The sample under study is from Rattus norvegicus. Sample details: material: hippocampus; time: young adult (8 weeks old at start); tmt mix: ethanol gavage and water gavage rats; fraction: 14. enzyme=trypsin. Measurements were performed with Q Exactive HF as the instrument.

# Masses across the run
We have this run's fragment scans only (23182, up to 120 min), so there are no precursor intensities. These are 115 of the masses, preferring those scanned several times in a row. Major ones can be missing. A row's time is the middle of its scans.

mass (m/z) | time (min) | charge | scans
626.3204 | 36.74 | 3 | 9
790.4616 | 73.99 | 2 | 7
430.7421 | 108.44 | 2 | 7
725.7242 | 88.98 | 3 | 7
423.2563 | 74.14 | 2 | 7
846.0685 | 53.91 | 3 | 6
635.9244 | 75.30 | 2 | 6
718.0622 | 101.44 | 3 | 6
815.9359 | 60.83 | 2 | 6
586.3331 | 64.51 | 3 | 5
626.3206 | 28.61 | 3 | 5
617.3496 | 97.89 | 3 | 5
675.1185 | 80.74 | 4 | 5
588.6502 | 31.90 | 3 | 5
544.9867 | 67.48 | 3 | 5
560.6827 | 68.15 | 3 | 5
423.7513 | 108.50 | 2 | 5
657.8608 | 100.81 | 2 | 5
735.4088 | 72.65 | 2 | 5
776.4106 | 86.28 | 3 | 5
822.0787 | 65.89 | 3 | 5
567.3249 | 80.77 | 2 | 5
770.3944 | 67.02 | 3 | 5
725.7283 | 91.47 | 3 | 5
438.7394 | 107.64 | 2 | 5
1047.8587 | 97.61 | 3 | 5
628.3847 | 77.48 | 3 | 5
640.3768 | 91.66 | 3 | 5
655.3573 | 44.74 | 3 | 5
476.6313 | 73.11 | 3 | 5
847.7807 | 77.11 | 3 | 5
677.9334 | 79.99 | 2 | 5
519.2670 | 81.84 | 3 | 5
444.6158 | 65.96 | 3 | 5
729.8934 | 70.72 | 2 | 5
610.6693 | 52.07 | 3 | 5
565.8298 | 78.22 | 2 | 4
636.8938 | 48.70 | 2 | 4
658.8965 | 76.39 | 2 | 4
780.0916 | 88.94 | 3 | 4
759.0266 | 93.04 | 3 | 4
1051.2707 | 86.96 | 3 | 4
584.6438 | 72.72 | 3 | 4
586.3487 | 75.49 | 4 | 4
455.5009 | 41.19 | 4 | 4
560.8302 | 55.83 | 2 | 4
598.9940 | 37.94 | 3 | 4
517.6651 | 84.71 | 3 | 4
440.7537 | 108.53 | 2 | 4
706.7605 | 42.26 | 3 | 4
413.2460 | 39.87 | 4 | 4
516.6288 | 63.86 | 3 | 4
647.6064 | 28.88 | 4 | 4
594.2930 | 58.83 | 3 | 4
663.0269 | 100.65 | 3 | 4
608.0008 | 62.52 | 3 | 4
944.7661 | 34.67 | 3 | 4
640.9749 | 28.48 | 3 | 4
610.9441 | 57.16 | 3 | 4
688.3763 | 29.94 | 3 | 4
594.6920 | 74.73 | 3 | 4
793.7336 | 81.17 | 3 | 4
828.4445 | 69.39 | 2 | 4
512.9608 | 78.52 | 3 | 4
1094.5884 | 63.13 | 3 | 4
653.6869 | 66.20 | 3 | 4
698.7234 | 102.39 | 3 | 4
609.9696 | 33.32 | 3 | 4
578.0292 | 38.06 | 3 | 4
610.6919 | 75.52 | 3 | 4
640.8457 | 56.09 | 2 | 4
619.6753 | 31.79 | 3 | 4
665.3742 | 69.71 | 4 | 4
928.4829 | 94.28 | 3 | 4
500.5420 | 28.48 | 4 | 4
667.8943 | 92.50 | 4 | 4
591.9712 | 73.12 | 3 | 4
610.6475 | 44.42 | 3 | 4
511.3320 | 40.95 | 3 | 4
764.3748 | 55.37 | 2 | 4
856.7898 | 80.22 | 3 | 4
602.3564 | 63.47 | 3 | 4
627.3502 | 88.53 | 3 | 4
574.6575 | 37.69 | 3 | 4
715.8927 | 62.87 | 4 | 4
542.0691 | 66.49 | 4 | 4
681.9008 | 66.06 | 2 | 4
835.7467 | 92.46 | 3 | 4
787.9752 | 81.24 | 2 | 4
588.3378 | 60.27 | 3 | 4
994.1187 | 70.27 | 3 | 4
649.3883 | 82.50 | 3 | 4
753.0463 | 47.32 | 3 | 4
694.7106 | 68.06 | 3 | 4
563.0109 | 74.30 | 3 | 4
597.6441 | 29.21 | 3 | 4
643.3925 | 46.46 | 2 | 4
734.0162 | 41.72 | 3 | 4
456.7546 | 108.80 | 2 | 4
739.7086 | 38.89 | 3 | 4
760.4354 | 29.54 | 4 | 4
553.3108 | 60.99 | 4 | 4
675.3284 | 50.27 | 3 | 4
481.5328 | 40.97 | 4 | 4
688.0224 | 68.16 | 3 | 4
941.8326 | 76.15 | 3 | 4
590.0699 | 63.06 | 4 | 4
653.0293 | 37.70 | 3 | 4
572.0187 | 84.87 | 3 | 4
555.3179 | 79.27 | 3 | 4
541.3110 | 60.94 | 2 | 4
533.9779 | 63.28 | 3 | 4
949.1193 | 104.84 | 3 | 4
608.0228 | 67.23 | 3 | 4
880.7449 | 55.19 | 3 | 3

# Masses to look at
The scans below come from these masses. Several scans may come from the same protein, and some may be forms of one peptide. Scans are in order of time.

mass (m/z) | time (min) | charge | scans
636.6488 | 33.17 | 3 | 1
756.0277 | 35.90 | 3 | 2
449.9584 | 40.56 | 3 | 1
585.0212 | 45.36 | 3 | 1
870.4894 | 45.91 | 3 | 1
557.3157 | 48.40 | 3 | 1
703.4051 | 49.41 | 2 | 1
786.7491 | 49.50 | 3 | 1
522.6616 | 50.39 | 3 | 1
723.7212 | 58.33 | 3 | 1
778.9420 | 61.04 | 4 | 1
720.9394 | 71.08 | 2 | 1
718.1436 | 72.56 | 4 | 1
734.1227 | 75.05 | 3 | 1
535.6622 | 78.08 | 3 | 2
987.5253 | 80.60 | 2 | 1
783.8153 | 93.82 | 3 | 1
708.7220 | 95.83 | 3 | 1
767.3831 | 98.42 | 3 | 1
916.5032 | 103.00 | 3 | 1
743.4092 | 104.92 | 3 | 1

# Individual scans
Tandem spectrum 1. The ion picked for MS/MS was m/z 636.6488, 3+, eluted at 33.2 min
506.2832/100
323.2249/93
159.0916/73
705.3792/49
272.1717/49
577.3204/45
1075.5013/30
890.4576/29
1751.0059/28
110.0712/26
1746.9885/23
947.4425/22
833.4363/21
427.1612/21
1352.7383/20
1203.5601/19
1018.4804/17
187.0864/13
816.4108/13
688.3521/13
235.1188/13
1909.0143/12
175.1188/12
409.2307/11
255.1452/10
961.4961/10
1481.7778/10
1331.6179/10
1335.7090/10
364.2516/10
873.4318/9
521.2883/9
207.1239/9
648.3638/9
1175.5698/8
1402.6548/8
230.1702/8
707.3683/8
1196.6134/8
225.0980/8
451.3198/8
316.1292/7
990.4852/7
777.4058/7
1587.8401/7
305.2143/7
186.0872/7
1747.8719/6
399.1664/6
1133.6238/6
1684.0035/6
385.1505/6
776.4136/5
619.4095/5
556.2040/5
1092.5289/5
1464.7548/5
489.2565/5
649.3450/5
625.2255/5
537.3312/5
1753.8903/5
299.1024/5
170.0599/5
Candidates:
#1 [TMTpro]-Q[Ammonia-loss]EWESAGQQAPHPR	moderate
Annotated peaks: 175.1188 is y1, 272.1717 is y2, 409.2307 is y3, 506.2832 is y4, 577.3204 is y5, 705.3792 is y6, 833.4363 is y7, 890.4576 is y8, 961.4961 is y9, 947.4425 is b5, 1018.4804 is b6, 1075.5013 is b7, 1203.5601 is b8, 1331.6179 is b9, 1402.6548 is b10, 255.1452 is y2-NH3, 489.2565 is y4-NH3, 688.3521 is y6-NH3, 816.4108 is y7-NH3, 873.4318 is y8-NH3, 990.4852 is a6, 1175.5698 is a8, 186.0872 is GQ internal, 207.1239 is PH-CO internal, 235.1188 is PH internal, 316.1292 is EW internal, 110.0712 is H immonium, 159.0916 is W immonium, 305.2143 is whole tag

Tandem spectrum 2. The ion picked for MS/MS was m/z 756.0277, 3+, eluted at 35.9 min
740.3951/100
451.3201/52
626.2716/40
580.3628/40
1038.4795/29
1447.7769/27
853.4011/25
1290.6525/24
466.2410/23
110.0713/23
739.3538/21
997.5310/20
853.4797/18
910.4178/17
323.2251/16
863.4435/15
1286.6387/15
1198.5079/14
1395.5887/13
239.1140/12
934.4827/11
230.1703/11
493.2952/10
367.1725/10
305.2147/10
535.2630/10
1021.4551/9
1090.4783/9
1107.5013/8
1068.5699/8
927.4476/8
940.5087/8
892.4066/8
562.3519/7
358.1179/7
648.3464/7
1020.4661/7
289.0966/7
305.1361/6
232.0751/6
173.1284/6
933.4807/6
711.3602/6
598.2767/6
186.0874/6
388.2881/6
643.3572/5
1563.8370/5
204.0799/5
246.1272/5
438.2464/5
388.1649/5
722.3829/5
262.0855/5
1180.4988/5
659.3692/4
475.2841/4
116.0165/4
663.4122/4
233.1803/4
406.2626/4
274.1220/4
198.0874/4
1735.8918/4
Candidates:
#1 HTQVC[Carbamidomethyl]INGQC[Carbamidomethyl]AGSIC[Carbamidomethyl]EK[TMTpro]	very strong
Annotated peaks: 451.3201 is y1, 580.3628 is y2, 740.3951 is y3, 853.4797 is y4, 940.5087 is y5, 997.5310 is y6, 1068.5699 is y7, 239.1140 is b2, 367.1725 is b3, 466.2410 is b4, 626.2716 is b5, 739.3538 is b6, 853.4011 is b7, 910.4178 is b8, 1038.4795 is b9, 1198.5079 is b10, 562.3519 is y2-H2O, 722.3829 is y3-H2O, 892.4066 is b8-H2O, 1020.4661 is b9-H2O, 1021.4551 is b9-NH3, 1180.4988 is b10-H2O, 1395.5887 is b13-H2O, 438.2464 is a4, 598.2767 is a5, 711.3602 is a6, 186.0874 is GQ internal, 204.0799 is C[Carbamidomethyl]A-CO internal, 232.0751 is C[Carbamidomethyl]A internal, 246.1272 is C[Carbamidomethyl]I-CO internal, 274.1220 is C[Carbamidomethyl]I internal, 289.0966 is QC[Carbamidomethyl] internal, 388.1649 is QVC[Carbamidomethyl] internal, 110.0713 is H immonium, 305.2147 is whole tag

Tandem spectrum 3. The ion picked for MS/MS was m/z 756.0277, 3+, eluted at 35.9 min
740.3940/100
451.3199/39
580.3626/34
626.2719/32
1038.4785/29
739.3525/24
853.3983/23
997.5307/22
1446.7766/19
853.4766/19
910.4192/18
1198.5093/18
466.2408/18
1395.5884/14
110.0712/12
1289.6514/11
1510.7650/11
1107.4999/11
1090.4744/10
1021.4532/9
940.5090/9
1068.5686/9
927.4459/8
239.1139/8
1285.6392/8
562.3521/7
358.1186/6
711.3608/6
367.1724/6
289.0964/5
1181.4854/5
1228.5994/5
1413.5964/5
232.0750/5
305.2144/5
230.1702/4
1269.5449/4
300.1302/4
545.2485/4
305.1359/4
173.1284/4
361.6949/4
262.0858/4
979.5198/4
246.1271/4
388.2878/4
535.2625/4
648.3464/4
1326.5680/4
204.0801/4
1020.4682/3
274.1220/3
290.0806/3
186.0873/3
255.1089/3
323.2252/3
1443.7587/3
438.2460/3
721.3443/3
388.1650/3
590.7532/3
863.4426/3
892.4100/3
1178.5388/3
Same precursor as scan 2 and at about the same time. The peaks in common include scan 2's b10, y1, y2, y3, y4, y5, y6 and y7.
Candidates:
#1 HTQVC[Carbamidomethyl]INGQC[Carbamidomethyl]AGSIC[Carbamidomethyl]EK[TMTpro]	very strong
Annotated peaks: 451.3199 is y1, 580.3626 is y2, 740.3940 is y3, 853.4766 is y4, 940.5090 is y5, 997.5307 is y6, 1068.5686 is y7, 1228.5994 is y8, 239.1139 is b2, 367.1724 is b3, 466.2408 is b4, 626.2719 is b5, 739.3525 is b6, 853.3983 is b7, 910.4192 is b8, 1038.4785 is b9, 1198.5093 is b10, 1269.5449 is b11, 1326.5680 is b12, 1413.5964 is b13, 562.3521 is y2-H2O, 361.6949 is y3-H2O^2+, 979.5198 is y6-H2O, 721.3443 is b6-H2O, 892.4100 is b8-H2O, 1020.4682 is b9-H2O, 1021.4532 is b9-NH3, 1181.4854 is b10-NH3, 590.7532 is b10-H2O^2+, 1395.5884 is b13-H2O, 438.2460 is a4, 711.3608 is a6, 186.0873 is GQ internal, 204.0801 is C[Carbamidomethyl]A-CO internal, 232.0750 is C[Carbamidomethyl]A internal, 246.1271 is C[Carbamidomethyl]I-CO internal, 262.0858 is C[Carbamidomethyl]E-CO internal, 274.1220 is C[Carbamidomethyl]I internal, 289.0964 is QC[Carbamidomethyl] internal, 290.0806 is C[Carbamidomethyl]E internal, 300.1302 is NGQ internal, 388.1650 is QVC[Carbamidomethyl] internal, 110.0712 is H immonium, 305.2144 is whole tag

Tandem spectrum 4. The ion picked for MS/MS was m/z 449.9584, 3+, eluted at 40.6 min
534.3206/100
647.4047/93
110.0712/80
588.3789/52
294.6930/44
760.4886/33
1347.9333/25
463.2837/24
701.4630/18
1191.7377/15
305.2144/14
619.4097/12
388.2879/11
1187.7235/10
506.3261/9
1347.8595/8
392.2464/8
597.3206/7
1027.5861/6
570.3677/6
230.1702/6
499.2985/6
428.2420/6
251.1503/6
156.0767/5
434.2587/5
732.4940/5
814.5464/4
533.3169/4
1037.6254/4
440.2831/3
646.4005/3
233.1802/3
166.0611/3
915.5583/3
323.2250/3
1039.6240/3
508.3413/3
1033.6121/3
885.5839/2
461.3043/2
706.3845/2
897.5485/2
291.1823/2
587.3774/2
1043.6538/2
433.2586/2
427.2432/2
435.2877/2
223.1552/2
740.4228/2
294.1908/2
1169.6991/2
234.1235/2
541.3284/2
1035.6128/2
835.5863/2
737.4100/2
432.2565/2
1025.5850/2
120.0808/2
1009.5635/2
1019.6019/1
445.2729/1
Candidates:
#1 [TMTpro]-SAALLHK[TMTpro]	very strong
Annotated peaks: 588.3789 is y2, 294.6930 is y2^2+, 701.4630 is y3, 814.5464 is y4, 885.5839 is y5, 392.2464 is b1, 463.2837 is b2, 534.3206 is b3, 647.4047 is b4, 760.4886 is b5, 897.5485 is b6, 570.3677 is y2-H2O, 445.2729 is b2-H2O, 435.2877 is a2, 506.3261 is a3, 619.4097 is a4, 732.4940 is a5, 1347.8595 is p, 223.1552 is LH-CO internal, 251.1503 is LH internal, 110.0712 is H immonium, 305.2144 is whole tag

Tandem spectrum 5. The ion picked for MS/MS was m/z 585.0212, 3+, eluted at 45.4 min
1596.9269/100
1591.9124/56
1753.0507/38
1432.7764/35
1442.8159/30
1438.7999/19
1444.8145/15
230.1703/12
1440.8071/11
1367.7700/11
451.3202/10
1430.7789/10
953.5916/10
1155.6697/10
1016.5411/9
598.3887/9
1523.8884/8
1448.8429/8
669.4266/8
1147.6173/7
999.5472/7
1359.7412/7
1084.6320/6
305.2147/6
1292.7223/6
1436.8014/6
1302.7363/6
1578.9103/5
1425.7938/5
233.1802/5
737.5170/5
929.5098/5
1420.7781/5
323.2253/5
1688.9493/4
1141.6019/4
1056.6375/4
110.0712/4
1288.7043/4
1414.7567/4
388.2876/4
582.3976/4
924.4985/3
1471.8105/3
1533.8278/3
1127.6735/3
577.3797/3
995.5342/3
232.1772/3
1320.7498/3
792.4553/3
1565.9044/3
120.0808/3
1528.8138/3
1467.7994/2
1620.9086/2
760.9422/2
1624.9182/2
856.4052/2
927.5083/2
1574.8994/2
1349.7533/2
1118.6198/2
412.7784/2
Candidates:
#1 [TMTpro]-K[TMTpro]SEMAFK[TMTpro]	strong
Annotated peaks: 451.3202 is y1, 598.3887 is y2, 669.4266 is y3, 929.5098 is y5, 1016.5411 is y6, 737.5170 is b1, 412.7784 is b2^2+, 953.5916 is b3, 1084.6320 is b4, 1155.6697 is b5, 1302.7363 is b6, 1056.6375 is a4, 1127.6735 is a5, 1753.0507 is p, 120.0808 is F immonium, 305.2147 is whole tag

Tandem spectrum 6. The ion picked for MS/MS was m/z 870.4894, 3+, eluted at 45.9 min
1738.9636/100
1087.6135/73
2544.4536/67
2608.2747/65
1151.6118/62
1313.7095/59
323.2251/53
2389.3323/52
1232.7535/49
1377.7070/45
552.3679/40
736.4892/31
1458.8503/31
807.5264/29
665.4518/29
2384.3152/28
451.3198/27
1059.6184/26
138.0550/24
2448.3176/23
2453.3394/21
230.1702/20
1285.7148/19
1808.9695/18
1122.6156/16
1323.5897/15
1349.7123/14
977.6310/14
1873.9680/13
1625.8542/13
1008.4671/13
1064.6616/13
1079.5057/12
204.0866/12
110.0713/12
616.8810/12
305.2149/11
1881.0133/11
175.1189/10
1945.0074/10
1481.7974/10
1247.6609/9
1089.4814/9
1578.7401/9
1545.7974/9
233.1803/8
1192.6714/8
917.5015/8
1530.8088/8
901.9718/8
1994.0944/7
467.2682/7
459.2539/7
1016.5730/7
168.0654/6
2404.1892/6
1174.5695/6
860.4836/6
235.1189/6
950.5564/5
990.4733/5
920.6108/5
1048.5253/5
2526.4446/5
Candidates: not identified
Several fragments fit a peptide of similar m/z: [TMTpro]-QLEGQGVAESNLATSGSGQSSAAR, charge 3, m/z 870.44; its peaks: 175.1189 is y1, 860.4836 is b5, 917.5015 is b6, 1008.4671 is y11, 1016.5730 is b7, 1079.5057 is y12, 1087.6135 is b8, 1530.8088 is b12

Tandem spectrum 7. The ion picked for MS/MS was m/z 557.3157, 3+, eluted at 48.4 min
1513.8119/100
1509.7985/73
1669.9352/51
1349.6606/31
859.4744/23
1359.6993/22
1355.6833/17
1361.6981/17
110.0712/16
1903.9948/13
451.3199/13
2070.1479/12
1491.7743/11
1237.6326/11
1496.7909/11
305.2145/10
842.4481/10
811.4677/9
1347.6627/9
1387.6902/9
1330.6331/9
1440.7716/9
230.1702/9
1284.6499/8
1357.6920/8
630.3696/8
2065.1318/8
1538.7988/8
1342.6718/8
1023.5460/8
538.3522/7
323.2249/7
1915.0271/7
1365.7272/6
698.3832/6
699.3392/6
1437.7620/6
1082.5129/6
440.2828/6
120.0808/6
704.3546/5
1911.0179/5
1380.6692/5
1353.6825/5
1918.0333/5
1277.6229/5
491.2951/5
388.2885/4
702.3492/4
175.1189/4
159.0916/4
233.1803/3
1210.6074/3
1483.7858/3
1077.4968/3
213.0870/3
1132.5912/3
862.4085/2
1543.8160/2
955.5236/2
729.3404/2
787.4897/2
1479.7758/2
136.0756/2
Candidates:
#1 [TMTpro]-WRPDLC[Carbamidomethyl]SK[TMTpro]	strong
Annotated peaks: 451.3199 is y1, 538.3522 is y2, 698.3832 is y3, 811.4677 is y4, 1023.5460 is y6, 491.2951 is b1, 859.4744 is b4, 1132.5912 is b6, 630.3696 is b2-NH3, 842.4481 is b4-NH3, 955.5236 is b5-NH3, 1669.9352 is p, 159.0916 is W immonium, 305.2145 is whole tag

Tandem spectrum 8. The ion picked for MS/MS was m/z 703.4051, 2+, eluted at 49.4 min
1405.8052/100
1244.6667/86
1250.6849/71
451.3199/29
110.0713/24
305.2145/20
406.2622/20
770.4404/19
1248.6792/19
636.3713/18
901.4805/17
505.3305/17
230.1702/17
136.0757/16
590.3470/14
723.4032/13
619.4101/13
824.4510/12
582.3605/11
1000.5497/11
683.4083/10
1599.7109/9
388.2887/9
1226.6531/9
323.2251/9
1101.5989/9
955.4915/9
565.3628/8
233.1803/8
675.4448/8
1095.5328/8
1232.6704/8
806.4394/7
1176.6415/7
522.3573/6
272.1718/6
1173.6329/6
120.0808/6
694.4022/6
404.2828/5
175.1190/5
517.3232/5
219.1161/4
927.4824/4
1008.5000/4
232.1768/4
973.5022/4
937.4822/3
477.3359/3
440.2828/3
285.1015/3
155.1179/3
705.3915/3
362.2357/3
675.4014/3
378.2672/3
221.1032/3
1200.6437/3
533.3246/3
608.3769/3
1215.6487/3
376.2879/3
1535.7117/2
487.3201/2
Candidates:
#1 [TMTpro]-TVMSTMK[TMTpro]	very strong
Annotated peaks: 451.3199 is y1, 582.3605 is y2, 683.4083 is y3, 770.4404 is y4, 901.4805 is y5, 1000.5497 is y6, 406.2622 is b1, 505.3305 is b2, 636.3713 is b3, 723.4032 is b4, 824.4510 is b5, 955.4915 is b6, 487.3201 is b2-H2O, 705.3915 is b4-H2O, 806.4394 is b5-H2O, 937.4822 is b6-H2O, 378.2672 is a1, 477.3359 is a2, 608.3769 is a3, 694.4022 is p-H2O^2+, 1405.8052 is p, 305.2145 is whole tag

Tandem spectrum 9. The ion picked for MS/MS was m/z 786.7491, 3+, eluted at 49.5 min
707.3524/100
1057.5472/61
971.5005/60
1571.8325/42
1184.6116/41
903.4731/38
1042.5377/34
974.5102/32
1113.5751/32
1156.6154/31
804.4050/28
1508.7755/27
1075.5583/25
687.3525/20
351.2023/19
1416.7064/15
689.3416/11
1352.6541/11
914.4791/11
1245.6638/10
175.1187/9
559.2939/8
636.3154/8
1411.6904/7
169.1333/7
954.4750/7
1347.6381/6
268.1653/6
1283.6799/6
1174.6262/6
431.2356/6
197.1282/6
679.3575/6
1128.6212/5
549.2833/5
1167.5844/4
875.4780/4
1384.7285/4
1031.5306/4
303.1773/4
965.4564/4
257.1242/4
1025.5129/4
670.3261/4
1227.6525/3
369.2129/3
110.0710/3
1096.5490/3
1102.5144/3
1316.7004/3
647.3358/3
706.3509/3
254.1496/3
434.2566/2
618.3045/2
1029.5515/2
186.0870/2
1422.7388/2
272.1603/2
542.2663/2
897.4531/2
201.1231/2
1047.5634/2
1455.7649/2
Candidates:
#1 [TMTpro]-EDSAPVATVAAAGQVQQQQR	very strong
Annotated peaks: 175.1187 is y1, 303.1773 is y2, 431.2356 is y3, 559.2939 is y4, 687.3525 is y5, 914.4791 is y7, 971.5005 is y8, 1042.5377 is y9, 1113.5751 is y10, 1184.6116 is y11, 1283.6799 is y12, 1384.7285 is y13, 1455.7649 is y14, 434.2566 is b1, 549.2833 is b2, 636.3154 is b3, 707.3524 is b4, 804.4050 is b5, 903.4731 is b6, 974.5102 is b7, 1075.5583 is b8, 1174.6262 is b9, 1245.6638 is b10, 1316.7004 is b11, 542.2663 is y4-NH3, 670.3261 is y5-NH3, 897.4531 is y7-NH3, 954.4750 is y8-NH3, 1025.5129 is y9-NH3, 1096.5490 is y10-NH3, 1167.5844 is y11-NH3, 618.3045 is b3-H2O, 689.3416 is b4-H2O, 1057.5472 is b8-H2O, 1156.6154 is b9-H2O, 1227.6525 is b10-H2O, 679.3575 is a4, 875.4780 is a6, 1047.5634 is a8, 169.1333 is PV-CO internal, 186.0870 is GQ internal, 197.1282 is PV internal, 201.1231 is TV internal, 254.1496 is VAT-H2O internal, 257.1242 is QQ internal, 268.1653 is APV internal, 272.1603 is VAT internal, 369.2129 is PVAT internal

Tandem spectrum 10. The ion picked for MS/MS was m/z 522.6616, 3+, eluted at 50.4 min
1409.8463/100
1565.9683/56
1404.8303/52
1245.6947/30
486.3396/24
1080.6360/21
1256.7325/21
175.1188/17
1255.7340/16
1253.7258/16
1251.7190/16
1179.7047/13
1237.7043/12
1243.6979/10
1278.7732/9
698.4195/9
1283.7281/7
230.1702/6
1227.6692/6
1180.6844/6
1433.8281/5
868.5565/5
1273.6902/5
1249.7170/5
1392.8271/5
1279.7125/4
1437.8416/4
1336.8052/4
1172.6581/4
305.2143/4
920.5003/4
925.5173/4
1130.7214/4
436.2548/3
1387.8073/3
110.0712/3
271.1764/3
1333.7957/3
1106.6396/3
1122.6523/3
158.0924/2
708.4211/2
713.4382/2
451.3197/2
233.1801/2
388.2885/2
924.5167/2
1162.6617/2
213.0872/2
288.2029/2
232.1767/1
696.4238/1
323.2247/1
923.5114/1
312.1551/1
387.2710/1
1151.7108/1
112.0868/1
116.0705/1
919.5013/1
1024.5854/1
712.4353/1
Candidates:
#1 [TMTpro]-MK[TMTpro]PDVVLR	very strong
Annotated peaks: 175.1188 is y1, 288.2029 is y2, 387.2710 is y3, 486.3396 is y4, 698.4195 is y6, 1130.7214 is y7, 436.2548 is b1, 868.5565 is b2, 1080.6360 is b4, 1179.7047 is b5, 1278.7732 is b6, 158.0924 is y1-NH3, 271.1764 is y2-NH3, 1151.7108 is a5, 1565.9683 is p, 312.1551 is PDV internal, 112.0868 is R-NH3 immonium, 305.2143 is whole tag

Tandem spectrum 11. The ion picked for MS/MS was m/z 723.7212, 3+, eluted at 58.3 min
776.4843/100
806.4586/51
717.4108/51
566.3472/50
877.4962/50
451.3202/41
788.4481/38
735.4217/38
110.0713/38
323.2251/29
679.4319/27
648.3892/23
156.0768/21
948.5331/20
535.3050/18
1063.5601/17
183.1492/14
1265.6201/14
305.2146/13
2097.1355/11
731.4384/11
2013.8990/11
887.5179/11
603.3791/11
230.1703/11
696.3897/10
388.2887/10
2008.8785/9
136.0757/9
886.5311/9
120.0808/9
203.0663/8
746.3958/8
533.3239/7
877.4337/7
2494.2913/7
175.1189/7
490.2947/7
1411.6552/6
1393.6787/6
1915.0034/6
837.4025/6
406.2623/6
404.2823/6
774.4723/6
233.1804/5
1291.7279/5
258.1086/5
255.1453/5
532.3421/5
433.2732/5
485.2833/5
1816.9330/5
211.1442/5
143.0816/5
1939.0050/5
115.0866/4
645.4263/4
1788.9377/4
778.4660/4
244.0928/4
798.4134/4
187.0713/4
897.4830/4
Candidates:
#1 [TMTpro]-TELSAAADSDQPLDK[TMTpro]	very strong
Annotated peaks: 451.3202 is y1, 566.3472 is y2, 679.4319 is y3, 776.4843 is y4, 406.2623 is b1, 535.3050 is b2, 648.3892 is b3, 735.4217 is b4, 806.4586 is b5, 877.4962 is b6, 948.5331 is b7, 1063.5601 is b8, 1265.6201 is b10, 1393.6787 is b11, 886.5311 is y5-H2O, 887.5179 is y5-NH3, 717.4108 is b4-H2O, 788.4481 is b5-H2O, 778.4660 is a5, 115.0866 is AA-CO internal, 143.0816 is AA internal, 183.1492 is PL-CO internal, 187.0713 is AD internal, 203.0663 is DS internal, 211.1442 is PL internal, 244.0928 is DQ internal, 258.1086 is AAD internal, 305.2146 is whole tag

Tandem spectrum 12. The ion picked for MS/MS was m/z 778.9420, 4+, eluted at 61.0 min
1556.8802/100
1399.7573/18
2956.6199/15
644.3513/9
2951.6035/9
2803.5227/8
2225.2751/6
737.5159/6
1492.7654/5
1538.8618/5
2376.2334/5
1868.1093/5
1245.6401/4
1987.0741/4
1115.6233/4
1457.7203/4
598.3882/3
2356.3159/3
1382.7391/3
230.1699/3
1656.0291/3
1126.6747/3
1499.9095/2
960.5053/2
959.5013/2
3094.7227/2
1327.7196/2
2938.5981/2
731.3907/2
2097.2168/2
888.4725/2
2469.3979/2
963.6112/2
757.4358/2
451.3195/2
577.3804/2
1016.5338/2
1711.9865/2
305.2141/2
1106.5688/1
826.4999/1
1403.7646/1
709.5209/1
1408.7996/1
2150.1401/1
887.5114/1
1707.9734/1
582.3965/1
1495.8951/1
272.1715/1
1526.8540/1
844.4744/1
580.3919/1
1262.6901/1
Candidates:
#1 [TMTpro]-K[TMTpro]PEYPK[TMTpro]PDTQQMIPFQPR	very strong
Annotated peaks: 272.1715 is y2, 644.3513 is y5, 757.4358 is y6, 888.4725 is y7, 1016.5338 is y8, 1245.6401 is y10, 1457.7203 is y12, 1987.0741 is y14, 2150.1401 is y15, 2376.2334 is y17, 737.5159 is b1, 963.6112 is b3, 1126.6747 is b4, 1656.0291 is b6, 1868.1093 is b8, 2097.2168 is b10, 2225.2751 is b11, 2356.3159 is b12, 2469.3979 is b13, 709.5209 is a1, 1556.8802 is p^2+, 305.2141 is whole tag

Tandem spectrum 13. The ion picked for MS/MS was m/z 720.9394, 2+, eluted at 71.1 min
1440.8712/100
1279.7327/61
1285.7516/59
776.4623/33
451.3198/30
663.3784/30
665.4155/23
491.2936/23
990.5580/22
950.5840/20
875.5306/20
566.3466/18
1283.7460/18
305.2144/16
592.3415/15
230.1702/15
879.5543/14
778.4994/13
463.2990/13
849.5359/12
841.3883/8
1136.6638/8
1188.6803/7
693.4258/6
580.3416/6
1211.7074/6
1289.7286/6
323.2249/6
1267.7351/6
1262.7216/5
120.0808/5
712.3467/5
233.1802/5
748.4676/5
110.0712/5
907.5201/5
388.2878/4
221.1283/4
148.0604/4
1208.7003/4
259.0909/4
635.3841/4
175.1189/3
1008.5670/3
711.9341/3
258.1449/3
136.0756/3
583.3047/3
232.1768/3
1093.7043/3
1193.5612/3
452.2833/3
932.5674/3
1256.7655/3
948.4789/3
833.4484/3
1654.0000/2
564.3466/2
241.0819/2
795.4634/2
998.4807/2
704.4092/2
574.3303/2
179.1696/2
Candidates:
#1 [TMTpro]-WTAIVDK[TMTpro]	very strong
Annotated peaks: 451.3198 is y1, 566.3466 is y2, 665.4155 is y3, 778.4994 is y4, 849.5359 is y5, 950.5840 is y6, 491.2936 is b1, 592.3415 is b2, 663.3784 is b3, 776.4623 is b4, 875.5306 is b5, 990.5580 is b6, 932.5674 is y6-H2O, 574.3303 is b2-H2O, 463.2990 is a1, 564.3466 is a2, 635.3841 is a3, 748.4676 is a4, 711.9341 is p-H2O^2+, 1440.8712 is p, 305.2144 is whole tag

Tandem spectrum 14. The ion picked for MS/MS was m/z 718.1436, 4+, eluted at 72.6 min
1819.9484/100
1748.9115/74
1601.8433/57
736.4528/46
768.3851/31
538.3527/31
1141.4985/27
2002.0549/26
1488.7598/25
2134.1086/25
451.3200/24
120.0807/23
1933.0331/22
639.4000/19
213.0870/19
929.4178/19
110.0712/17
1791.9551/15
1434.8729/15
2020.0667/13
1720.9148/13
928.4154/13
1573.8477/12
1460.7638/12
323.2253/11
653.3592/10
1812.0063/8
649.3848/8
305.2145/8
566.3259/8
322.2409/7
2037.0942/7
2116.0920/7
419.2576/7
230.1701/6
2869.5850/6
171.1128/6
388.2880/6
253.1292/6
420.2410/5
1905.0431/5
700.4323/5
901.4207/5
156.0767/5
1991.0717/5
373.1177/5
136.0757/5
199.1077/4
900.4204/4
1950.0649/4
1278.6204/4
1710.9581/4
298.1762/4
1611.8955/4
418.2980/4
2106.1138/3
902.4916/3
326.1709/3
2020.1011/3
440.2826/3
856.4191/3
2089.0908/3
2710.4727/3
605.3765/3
Candidates:
#1 [TMTpro]-DMASFHERPIIFALSNPTSK[TMTpro]	very strong
Annotated peaks: 451.3200 is y1, 538.3527 is y2, 639.4000 is y3, 736.4528 is y4, 420.2410 is b1, 856.4191 is b5, 1278.6204 is b8, 1488.7598 is b10, 1601.8433 is b11, 1748.9115 is b12, 1819.9484 is b13, 1933.0331 is b14, 2020.0667 is b15, 2134.1086 is b16, 2002.0549 is b15-H2O, 2116.0920 is b16-H2O, 1460.7638 is a10, 1573.8477 is a11, 1720.9148 is a12, 1791.9551 is a13, 1905.0431 is a14, 2106.1138 is a16, 171.1128 is PT-CO internal, 199.1077 is PT internal, 110.0712 is H immonium, 120.0807 is F immonium, 305.2145 is whole tag

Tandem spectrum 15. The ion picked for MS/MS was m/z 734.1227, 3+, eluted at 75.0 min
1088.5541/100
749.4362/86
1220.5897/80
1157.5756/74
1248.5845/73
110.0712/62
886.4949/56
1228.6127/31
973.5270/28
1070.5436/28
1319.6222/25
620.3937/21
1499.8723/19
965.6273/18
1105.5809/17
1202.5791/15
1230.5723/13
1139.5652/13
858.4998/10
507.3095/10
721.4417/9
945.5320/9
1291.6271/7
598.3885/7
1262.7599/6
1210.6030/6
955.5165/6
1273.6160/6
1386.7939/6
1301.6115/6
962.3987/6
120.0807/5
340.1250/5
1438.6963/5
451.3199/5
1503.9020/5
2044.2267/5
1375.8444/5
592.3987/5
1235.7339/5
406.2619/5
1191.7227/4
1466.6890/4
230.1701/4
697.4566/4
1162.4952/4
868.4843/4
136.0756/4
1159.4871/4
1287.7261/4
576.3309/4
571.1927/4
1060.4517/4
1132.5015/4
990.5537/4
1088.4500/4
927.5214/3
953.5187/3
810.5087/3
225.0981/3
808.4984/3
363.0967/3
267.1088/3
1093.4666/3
Candidates:
#1 [TMTpro]-K[TMTpro]IDPEALQVFK[TMTpro]	strong
Annotated peaks: 451.3199 is y1, 598.3885 is y2, 697.4566 is y3, 1235.7339 is y8, 965.6273 is b3, 1191.7227 is b5, 1262.7599 is b6, 1375.8444 is b7, 1503.9020 is b8, 120.0807 is F immonium

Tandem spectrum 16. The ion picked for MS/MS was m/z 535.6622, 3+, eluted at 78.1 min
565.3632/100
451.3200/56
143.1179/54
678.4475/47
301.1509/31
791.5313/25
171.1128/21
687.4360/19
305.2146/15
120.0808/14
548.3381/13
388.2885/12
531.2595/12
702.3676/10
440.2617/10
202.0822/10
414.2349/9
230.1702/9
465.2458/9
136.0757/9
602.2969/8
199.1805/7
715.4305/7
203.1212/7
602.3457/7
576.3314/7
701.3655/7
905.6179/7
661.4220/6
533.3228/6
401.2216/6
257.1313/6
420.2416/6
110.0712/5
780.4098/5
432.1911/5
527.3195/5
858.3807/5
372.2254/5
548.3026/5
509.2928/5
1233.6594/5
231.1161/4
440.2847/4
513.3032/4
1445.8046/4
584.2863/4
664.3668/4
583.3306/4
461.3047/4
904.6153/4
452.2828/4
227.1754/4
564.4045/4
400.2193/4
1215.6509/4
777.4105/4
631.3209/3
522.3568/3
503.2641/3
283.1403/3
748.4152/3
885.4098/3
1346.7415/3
Candidates:
#1 AVMVSNVLLINK[TMTpro]	very strong
Annotated peaks: 451.3200 is y1, 565.3632 is y2, 678.4475 is y3, 791.5313 is y4, 904.6153 is y5, 171.1128 is b2, 401.2216 is b4, 602.2969 is b6, 701.3655 is b7, 548.3381 is y2-NH3, 661.4220 is y3-NH3, 584.2863 is b6-H2O, 143.1179 is a2, 199.1805 is LL-CO internal, 202.0822 is SN internal, 203.1212 is VM-CO internal, 227.1754 is LL internal, 231.1161 is VM internal, 283.1403 is VSN-H2O internal, 301.1509 is VSN internal, 400.2193 is VSNV internal, 414.2349 is SNVL internal, 432.1911 is MVSN internal, 440.2847 is NVLL internal, 305.2146 is whole tag

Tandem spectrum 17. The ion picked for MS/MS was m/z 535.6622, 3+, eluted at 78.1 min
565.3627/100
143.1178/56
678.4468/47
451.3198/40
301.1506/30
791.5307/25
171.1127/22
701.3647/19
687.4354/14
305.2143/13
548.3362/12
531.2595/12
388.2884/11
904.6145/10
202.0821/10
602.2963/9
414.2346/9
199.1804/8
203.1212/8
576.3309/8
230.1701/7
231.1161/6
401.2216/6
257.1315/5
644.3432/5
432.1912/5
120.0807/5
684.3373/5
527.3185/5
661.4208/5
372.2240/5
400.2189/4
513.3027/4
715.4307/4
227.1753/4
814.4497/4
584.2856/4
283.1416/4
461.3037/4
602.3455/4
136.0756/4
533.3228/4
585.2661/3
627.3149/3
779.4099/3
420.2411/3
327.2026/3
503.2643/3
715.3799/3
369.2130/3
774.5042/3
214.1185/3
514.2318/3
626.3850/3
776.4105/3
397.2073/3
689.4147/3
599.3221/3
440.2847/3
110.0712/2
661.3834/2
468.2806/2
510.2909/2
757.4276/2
The same precursor as scan 16 and at about the same time. The peaks in common include that scan's b4, b6, b7, y1, y2, y3, y4 and y5.
Candidates:
#1 AVMVSNVLLINK[TMTpro]	very strong
Annotated peaks: 451.3198 is y1, 565.3627 is y2, 678.4468 is y3, 791.5307 is y4, 904.6145 is y5, 171.1127 is b2, 401.2216 is b4, 602.2963 is b6, 701.3647 is b7, 814.4497 is b8, 548.3362 is y2-NH3, 661.4208 is y3-NH3, 774.5042 is y4-NH3, 584.2856 is b6-H2O, 585.2661 is b6-NH3, 684.3373 is b7-NH3, 143.1178 is a2, 199.1804 is LL-CO internal, 202.0821 is SN internal, 203.1212 is VM-CO internal, 214.1185 is NV internal, 227.1753 is LL internal, 231.1161 is VM internal, 283.1416 is VSN-H2O internal, 301.1506 is VSN internal, 327.2026 is NVL internal, 400.2189 is VSNV internal, 414.2346 is SNVL internal, 432.1912 is MVSN internal, 440.2847 is NVLL internal, 305.2143 is whole tag

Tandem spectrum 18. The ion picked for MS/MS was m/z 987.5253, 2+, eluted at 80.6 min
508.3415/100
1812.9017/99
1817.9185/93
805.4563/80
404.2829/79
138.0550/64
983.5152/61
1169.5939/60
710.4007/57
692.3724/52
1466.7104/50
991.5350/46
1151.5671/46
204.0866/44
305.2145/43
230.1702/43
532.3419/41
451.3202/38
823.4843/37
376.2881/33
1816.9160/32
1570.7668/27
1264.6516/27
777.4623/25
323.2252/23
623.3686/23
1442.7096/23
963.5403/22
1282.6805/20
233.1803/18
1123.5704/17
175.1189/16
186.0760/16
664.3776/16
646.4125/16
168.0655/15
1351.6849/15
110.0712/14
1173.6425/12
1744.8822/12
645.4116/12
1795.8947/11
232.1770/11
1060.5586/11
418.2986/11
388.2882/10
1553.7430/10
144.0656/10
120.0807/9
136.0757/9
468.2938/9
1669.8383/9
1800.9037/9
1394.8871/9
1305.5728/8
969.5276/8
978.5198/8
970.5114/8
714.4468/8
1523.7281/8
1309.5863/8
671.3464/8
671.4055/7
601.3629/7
Candidates:
#1 [TMTpro]-VQC[Carbamidomethyl]LWC[Carbamidomethyl]LSDGK[TMTpro]	very strong
Annotated peaks: 451.3202 is y1, 508.3415 is y2, 623.3686 is y3, 710.4007 is y4, 823.4843 is y5, 983.5152 is y6, 1169.5939 is y7, 1282.6805 is y8, 1442.7096 is y9, 1570.7668 is y10, 404.2829 is b1, 532.3419 is b2, 692.3724 is b3, 805.4563 is b4, 991.5350 is b5, 1151.5671 is b6, 1264.6516 is b7, 1351.6849 is b8, 1466.7104 is b9, 1523.7281 is b10, 1553.7430 is y10-NH3, 376.2881 is a1, 664.3776 is a3, 777.4623 is a4, 963.5403 is a5, 1123.5704 is a6, 978.5198 is p-H2O^2+, 305.2145 is whole tag

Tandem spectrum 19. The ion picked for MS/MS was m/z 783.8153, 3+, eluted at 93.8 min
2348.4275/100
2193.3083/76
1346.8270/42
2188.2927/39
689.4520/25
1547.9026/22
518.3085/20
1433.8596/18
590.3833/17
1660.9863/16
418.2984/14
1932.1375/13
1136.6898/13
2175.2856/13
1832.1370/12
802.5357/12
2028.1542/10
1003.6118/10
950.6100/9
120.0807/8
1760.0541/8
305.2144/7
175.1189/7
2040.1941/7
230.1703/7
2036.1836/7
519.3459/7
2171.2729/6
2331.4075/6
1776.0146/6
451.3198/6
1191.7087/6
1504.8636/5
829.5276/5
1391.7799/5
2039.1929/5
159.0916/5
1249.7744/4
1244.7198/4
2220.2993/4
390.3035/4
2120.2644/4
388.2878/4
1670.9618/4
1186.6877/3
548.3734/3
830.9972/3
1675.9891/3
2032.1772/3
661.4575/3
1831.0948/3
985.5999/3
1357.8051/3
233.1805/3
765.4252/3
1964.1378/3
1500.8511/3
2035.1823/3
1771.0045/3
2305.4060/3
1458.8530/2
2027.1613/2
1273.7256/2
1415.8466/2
Candidates:
#1 [TMTpro]-LTAVLNSPLWK[TMTpro]PVFR	very strong
Annotated peaks: 175.1189 is y1, 518.3085 is y4, 950.6100 is y5, 1136.6898 is y6, 1249.7744 is y7, 1346.8270 is y8, 1433.8596 is y9, 1547.9026 is y10, 1660.9863 is y11, 830.9972 is y11^2+, 1760.0541 is y12, 1831.0948 is y13, 1932.1375 is y14, 418.2984 is b1, 519.3459 is b2, 590.3833 is b3, 689.4520 is b4, 802.5357 is b5, 1003.6118 is b7, 1832.1370 is b11, 1415.8466 is y9-H2O, 985.5999 is b7-H2O, 390.3035 is a1, 661.4575 is a4, 829.5276 is PLWK[TMTpro] internal, 120.0807 is F immonium, 159.0916 is W immonium, 305.2144 is whole tag

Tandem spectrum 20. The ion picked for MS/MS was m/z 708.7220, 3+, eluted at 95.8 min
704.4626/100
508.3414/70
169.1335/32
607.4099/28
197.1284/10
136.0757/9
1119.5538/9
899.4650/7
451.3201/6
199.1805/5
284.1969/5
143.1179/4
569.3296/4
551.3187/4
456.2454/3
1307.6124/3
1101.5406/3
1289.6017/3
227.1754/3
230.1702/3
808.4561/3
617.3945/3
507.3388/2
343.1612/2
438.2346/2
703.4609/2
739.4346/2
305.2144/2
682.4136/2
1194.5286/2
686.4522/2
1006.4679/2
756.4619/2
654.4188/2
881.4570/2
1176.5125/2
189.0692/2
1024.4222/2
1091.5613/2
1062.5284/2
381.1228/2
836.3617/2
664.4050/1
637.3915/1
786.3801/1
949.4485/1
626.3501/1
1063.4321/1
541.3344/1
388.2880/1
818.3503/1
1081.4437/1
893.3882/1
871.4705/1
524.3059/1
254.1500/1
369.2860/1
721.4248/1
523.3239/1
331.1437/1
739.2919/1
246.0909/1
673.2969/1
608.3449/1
Candidates:
#1 ILGLGDLGC[Carbamidomethyl]YGMGIPVGK[TMTpro]	very strong
Annotated peaks: 451.3201 is y1, 508.3414 is y2, 607.4099 is y3, 704.4626 is y4, 227.1754 is b2, 284.1969 is b3, 569.3296 is b6, 682.4136 is b7, 739.4346 is b8, 899.4650 is b9, 1062.5284 is b10, 1119.5538 is b11, 1307.6124 is b13, 686.4522 is y4-H2O, 551.3187 is b6-H2O, 664.4050 is b7-H2O, 721.4248 is b8-H2O, 881.4570 is b9-H2O, 1101.5406 is b11-H2O, 1289.6017 is b13-H2O, 199.1805 is a2, 541.3344 is a6, 654.4188 is a7, 871.4705 is a9, 1091.5613 is a11, 169.1335 is PV-CO internal, 189.0692 is GM internal, 197.1284 is PV internal, 246.0909 is GMG internal, 254.1500 is PVG internal, 331.1437 is LGC[Carbamidomethyl] internal, 343.1612 is GLGD internal, 381.1228 is GC[Carbamidomethyl]Y internal, 136.0757 is Y immonium, 305.2144 is whole tag

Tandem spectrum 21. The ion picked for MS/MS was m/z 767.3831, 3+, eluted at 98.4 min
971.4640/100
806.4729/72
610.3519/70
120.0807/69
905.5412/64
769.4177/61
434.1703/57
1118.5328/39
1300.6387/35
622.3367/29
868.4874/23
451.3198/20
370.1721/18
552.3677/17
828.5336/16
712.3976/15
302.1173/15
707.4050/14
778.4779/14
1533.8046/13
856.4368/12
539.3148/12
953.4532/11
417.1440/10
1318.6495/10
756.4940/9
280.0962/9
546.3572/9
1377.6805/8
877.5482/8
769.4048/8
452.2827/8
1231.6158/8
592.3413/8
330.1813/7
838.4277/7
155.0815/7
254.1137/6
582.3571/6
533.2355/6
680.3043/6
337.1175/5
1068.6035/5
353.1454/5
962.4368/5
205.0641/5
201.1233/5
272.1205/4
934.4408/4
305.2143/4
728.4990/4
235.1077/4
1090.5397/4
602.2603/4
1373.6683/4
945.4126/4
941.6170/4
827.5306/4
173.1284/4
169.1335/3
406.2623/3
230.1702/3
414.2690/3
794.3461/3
Candidates:
#1 [TMTpro]-FSAPVVPSSFNFGGPAPGM[Oxidation]N	very strong
Annotated peaks: 280.0962 is y2, 337.1175 is y3, 434.1703 is y4, 602.2603 is y6, 452.2827 is b1, 539.3148 is b2, 610.3519 is b3, 707.4050 is b4, 806.4729 is b5, 905.5412 is b6, 370.1721 is y4-CH4SO, 417.1440 is y4-NH3, 592.3413 is b3-H2O, 582.3571 is a3, 778.4779 is a5, 877.5482 is a6, 302.1173 is PGM[Oxidation] internal, 533.2355 is PSSFN internal, 680.3043 is PSSFNF internal, 120.0807 is F immonium, 305.2143 is whole tag

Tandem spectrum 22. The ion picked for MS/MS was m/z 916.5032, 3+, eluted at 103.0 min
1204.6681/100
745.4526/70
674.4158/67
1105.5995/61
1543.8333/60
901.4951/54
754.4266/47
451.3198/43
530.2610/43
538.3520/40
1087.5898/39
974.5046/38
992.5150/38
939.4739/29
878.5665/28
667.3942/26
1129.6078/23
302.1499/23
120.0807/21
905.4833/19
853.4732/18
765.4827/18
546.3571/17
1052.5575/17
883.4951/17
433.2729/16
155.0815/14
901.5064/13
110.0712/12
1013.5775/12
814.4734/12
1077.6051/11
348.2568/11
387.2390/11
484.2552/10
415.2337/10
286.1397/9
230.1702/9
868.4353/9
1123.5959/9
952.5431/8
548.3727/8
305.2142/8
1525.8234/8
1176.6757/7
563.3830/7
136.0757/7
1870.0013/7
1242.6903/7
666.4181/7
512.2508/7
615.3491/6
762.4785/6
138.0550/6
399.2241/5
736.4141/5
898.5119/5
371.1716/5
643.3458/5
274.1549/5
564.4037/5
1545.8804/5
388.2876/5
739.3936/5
Candidates:
#1 [TMTpro]-QLQAC[Carbamidomethyl]SLVPGFIDIFSESK[TMTpro]	very strong
Annotated peaks: 451.3198 is y1, 538.3520 is y2, 667.3942 is y3, 754.4266 is y4, 901.4951 is y5, 1129.6078 is y7, 1242.6903 is y8, 1543.8333 is y11, 433.2729 is b1, 546.3571 is b2, 674.4158 is b3, 745.4526 is b4, 905.4833 is b5, 992.5150 is b6, 1105.5995 is b7, 1204.6681 is b8, 736.4141 is y4-H2O, 1525.8234 is y11-H2O, 974.5046 is b6-H2O, 1087.5898 is b7-H2O, 1077.6051 is a7, 1176.6757 is a8, 155.0815 is PG internal, 302.1499 is PGF internal, 415.2337 is PGFI internal, 530.2610 is PGFID internal, 643.3458 is PGFIDI internal, 120.0807 is F immonium, 305.2142 is whole tag

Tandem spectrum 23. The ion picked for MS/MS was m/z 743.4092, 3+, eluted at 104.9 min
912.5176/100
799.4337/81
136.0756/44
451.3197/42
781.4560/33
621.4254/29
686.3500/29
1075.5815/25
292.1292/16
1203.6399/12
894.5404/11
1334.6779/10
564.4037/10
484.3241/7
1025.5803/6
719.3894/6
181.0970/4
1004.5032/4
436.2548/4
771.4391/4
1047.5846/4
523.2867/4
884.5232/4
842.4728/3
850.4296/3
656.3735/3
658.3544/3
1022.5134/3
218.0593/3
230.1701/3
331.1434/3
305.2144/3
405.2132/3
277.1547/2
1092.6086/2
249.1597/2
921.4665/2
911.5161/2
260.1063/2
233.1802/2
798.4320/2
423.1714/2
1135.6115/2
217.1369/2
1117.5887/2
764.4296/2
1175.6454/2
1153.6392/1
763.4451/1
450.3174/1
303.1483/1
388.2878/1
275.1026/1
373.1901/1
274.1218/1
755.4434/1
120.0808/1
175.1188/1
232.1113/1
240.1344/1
Candidates:
#1 [TMTpro]-MSYLLYQMLC[Carbamidomethyl]GIK[TMTpro]	very strong
Annotated peaks: 451.3197 is y1, 564.4037 is y2, 621.4254 is y3, 781.4560 is y4, 894.5404 is y5, 1025.5803 is y6, 1153.6392 is y7, 436.2548 is b1, 523.2867 is b2, 686.3500 is b3, 799.4337 is b4, 912.5176 is b5, 1075.5815 is b6, 1203.6399 is b7, 1334.6779 is b8, 763.4451 is y4-H2O, 764.4296 is y4-NH3, 658.3544 is a3, 771.4391 is a4, 884.5232 is a5, 1047.5846 is a6, 1175.6454 is a7, 218.0593 is C[Carbamidomethyl]G internal, 232.1113 is QM-CO internal, 249.1597 is YL-CO internal, 260.1063 is QM internal, 274.1218 is LC[Carbamidomethyl] internal, 277.1547 is YL internal, 292.1292 is YQ internal, 331.1434 is LC[Carbamidomethyl]G internal, 373.1901 is QML internal, 405.2132 is LYQ internal, 423.1714 is YQM internal, 136.0756 is Y immonium, 305.2144 is whole tag
Apparently also in the isolation window: [TMTpro]-LEGDMATIQVYEETSGVSVGDPVLR, charge 4, m/z 743.13; its peaks: 175.1188 is y1, 484.3241 is y4, 656.3735 is y6, 719.3894 is b4, 755.4434 is y7, 842.4728 is y8, 850.4296 is b5, 921.4665 is b6, 1022.5134 is b7

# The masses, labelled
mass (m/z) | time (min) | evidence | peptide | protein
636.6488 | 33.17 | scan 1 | [TMTpro]-Q[Ammonia-loss]EWESAGQQAPHPR (uncertain) | Dbnl, if the peptide is right
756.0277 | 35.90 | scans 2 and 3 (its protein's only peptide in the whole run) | HTQVC[Carbamidomethyl]INGQC[Carbamidomethyl]AGSIC[Carbamidomethyl]EK[TMTpro] | Adam10 (rests on one peptide)
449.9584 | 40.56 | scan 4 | [TMTpro]-SAALLHK[TMTpro] | Zzef1
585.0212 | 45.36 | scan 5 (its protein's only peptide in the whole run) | [TMTpro]-K[TMTpro]SEMAFK[TMTpro] | Maged1 (rests on one peptide)
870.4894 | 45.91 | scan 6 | no label | -
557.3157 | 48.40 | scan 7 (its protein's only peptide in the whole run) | [TMTpro]-WRPDLC[Carbamidomethyl]SK[TMTpro] | Ankrd27 (rests on one peptide)
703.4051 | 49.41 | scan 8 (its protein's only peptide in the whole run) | [TMTpro]-TVMSTMK[TMTpro] | Pepd (rests on one peptide)
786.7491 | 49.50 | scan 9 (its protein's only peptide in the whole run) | [TMTpro]-EDSAPVATVAAAGQVQQQQR | Ppp1r14c (rests on one peptide)
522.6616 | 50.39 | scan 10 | [TMTpro]-MK[TMTpro]PDVVLR | Zzef1
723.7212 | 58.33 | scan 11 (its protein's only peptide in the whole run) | [TMTpro]-TELSAAADSDQPLDK[TMTpro] | Paxbp1 (rests on one peptide)
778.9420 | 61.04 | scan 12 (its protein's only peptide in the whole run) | [TMTpro]-K[TMTpro]PEYPK[TMTpro]PDTQQMIPFQPR | Cstf3 (rests on one peptide)
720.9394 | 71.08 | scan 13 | [TMTpro]-WTAIVDK[TMTpro] | Ipo7
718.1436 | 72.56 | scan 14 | [TMTpro]-DMASFHERPIIFALSNPTSK[TMTpro] | Me3
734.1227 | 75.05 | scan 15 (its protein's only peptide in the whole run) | [TMTpro]-K[TMTpro]IDPEALQVFK[TMTpro] | Asb1 (rests on one peptide)
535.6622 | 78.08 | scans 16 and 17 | AVMVSNVLLINK[TMTpro] | Gda
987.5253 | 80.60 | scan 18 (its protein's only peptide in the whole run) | [TMTpro]-VQC[Carbamidomethyl]LWC[Carbamidomethyl]LSDGK[TMTpro] | Wdr26 (rests on one peptide)
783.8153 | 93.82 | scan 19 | [TMTpro]-LTAVLNSPLWK[TMTpro]PVFR | Zzef1
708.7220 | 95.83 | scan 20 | ILGLGDLGC[Carbamidomethyl]YGMGIPVGK[TMTpro] | Me3
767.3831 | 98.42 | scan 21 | [TMTpro]-FSAPVVPSSFNFGGPAPGM[Oxidation]N | Ipo7
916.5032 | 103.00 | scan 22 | [TMTpro]-QLQAC[Carbamidomethyl]SLVPGFIDIFSESK[TMTpro] | Zzef1
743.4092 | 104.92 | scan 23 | [TMTpro]-MSYLLYQMLC[Carbamidomethyl]GIK[TMTpro] | Mapk10 (or a close relative)

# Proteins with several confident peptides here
- Scans 4, 10, 19 and 22: 4 peptides of Zinc finger ZZ-type and EF-hand domain containing 1 (Zzef1, D3ZG78). These scans cover residues 158-176, 292-299, 1241-1255 and 2591-2597 of its 2965 residues.
- Scans 13 and 21: 2 peptides of Importin 7 (Predicted), isoform CRA_c (Ipo7, A6I801). These scans cover residues 126-132 and 1019-1038 of its 1038 residues.
- Scans 14 and 20: 2 peptides of Malic enzyme (Me3, A0A0G2K4C6). These scans cover residues 245-262 and 482-501 of its 658 residues.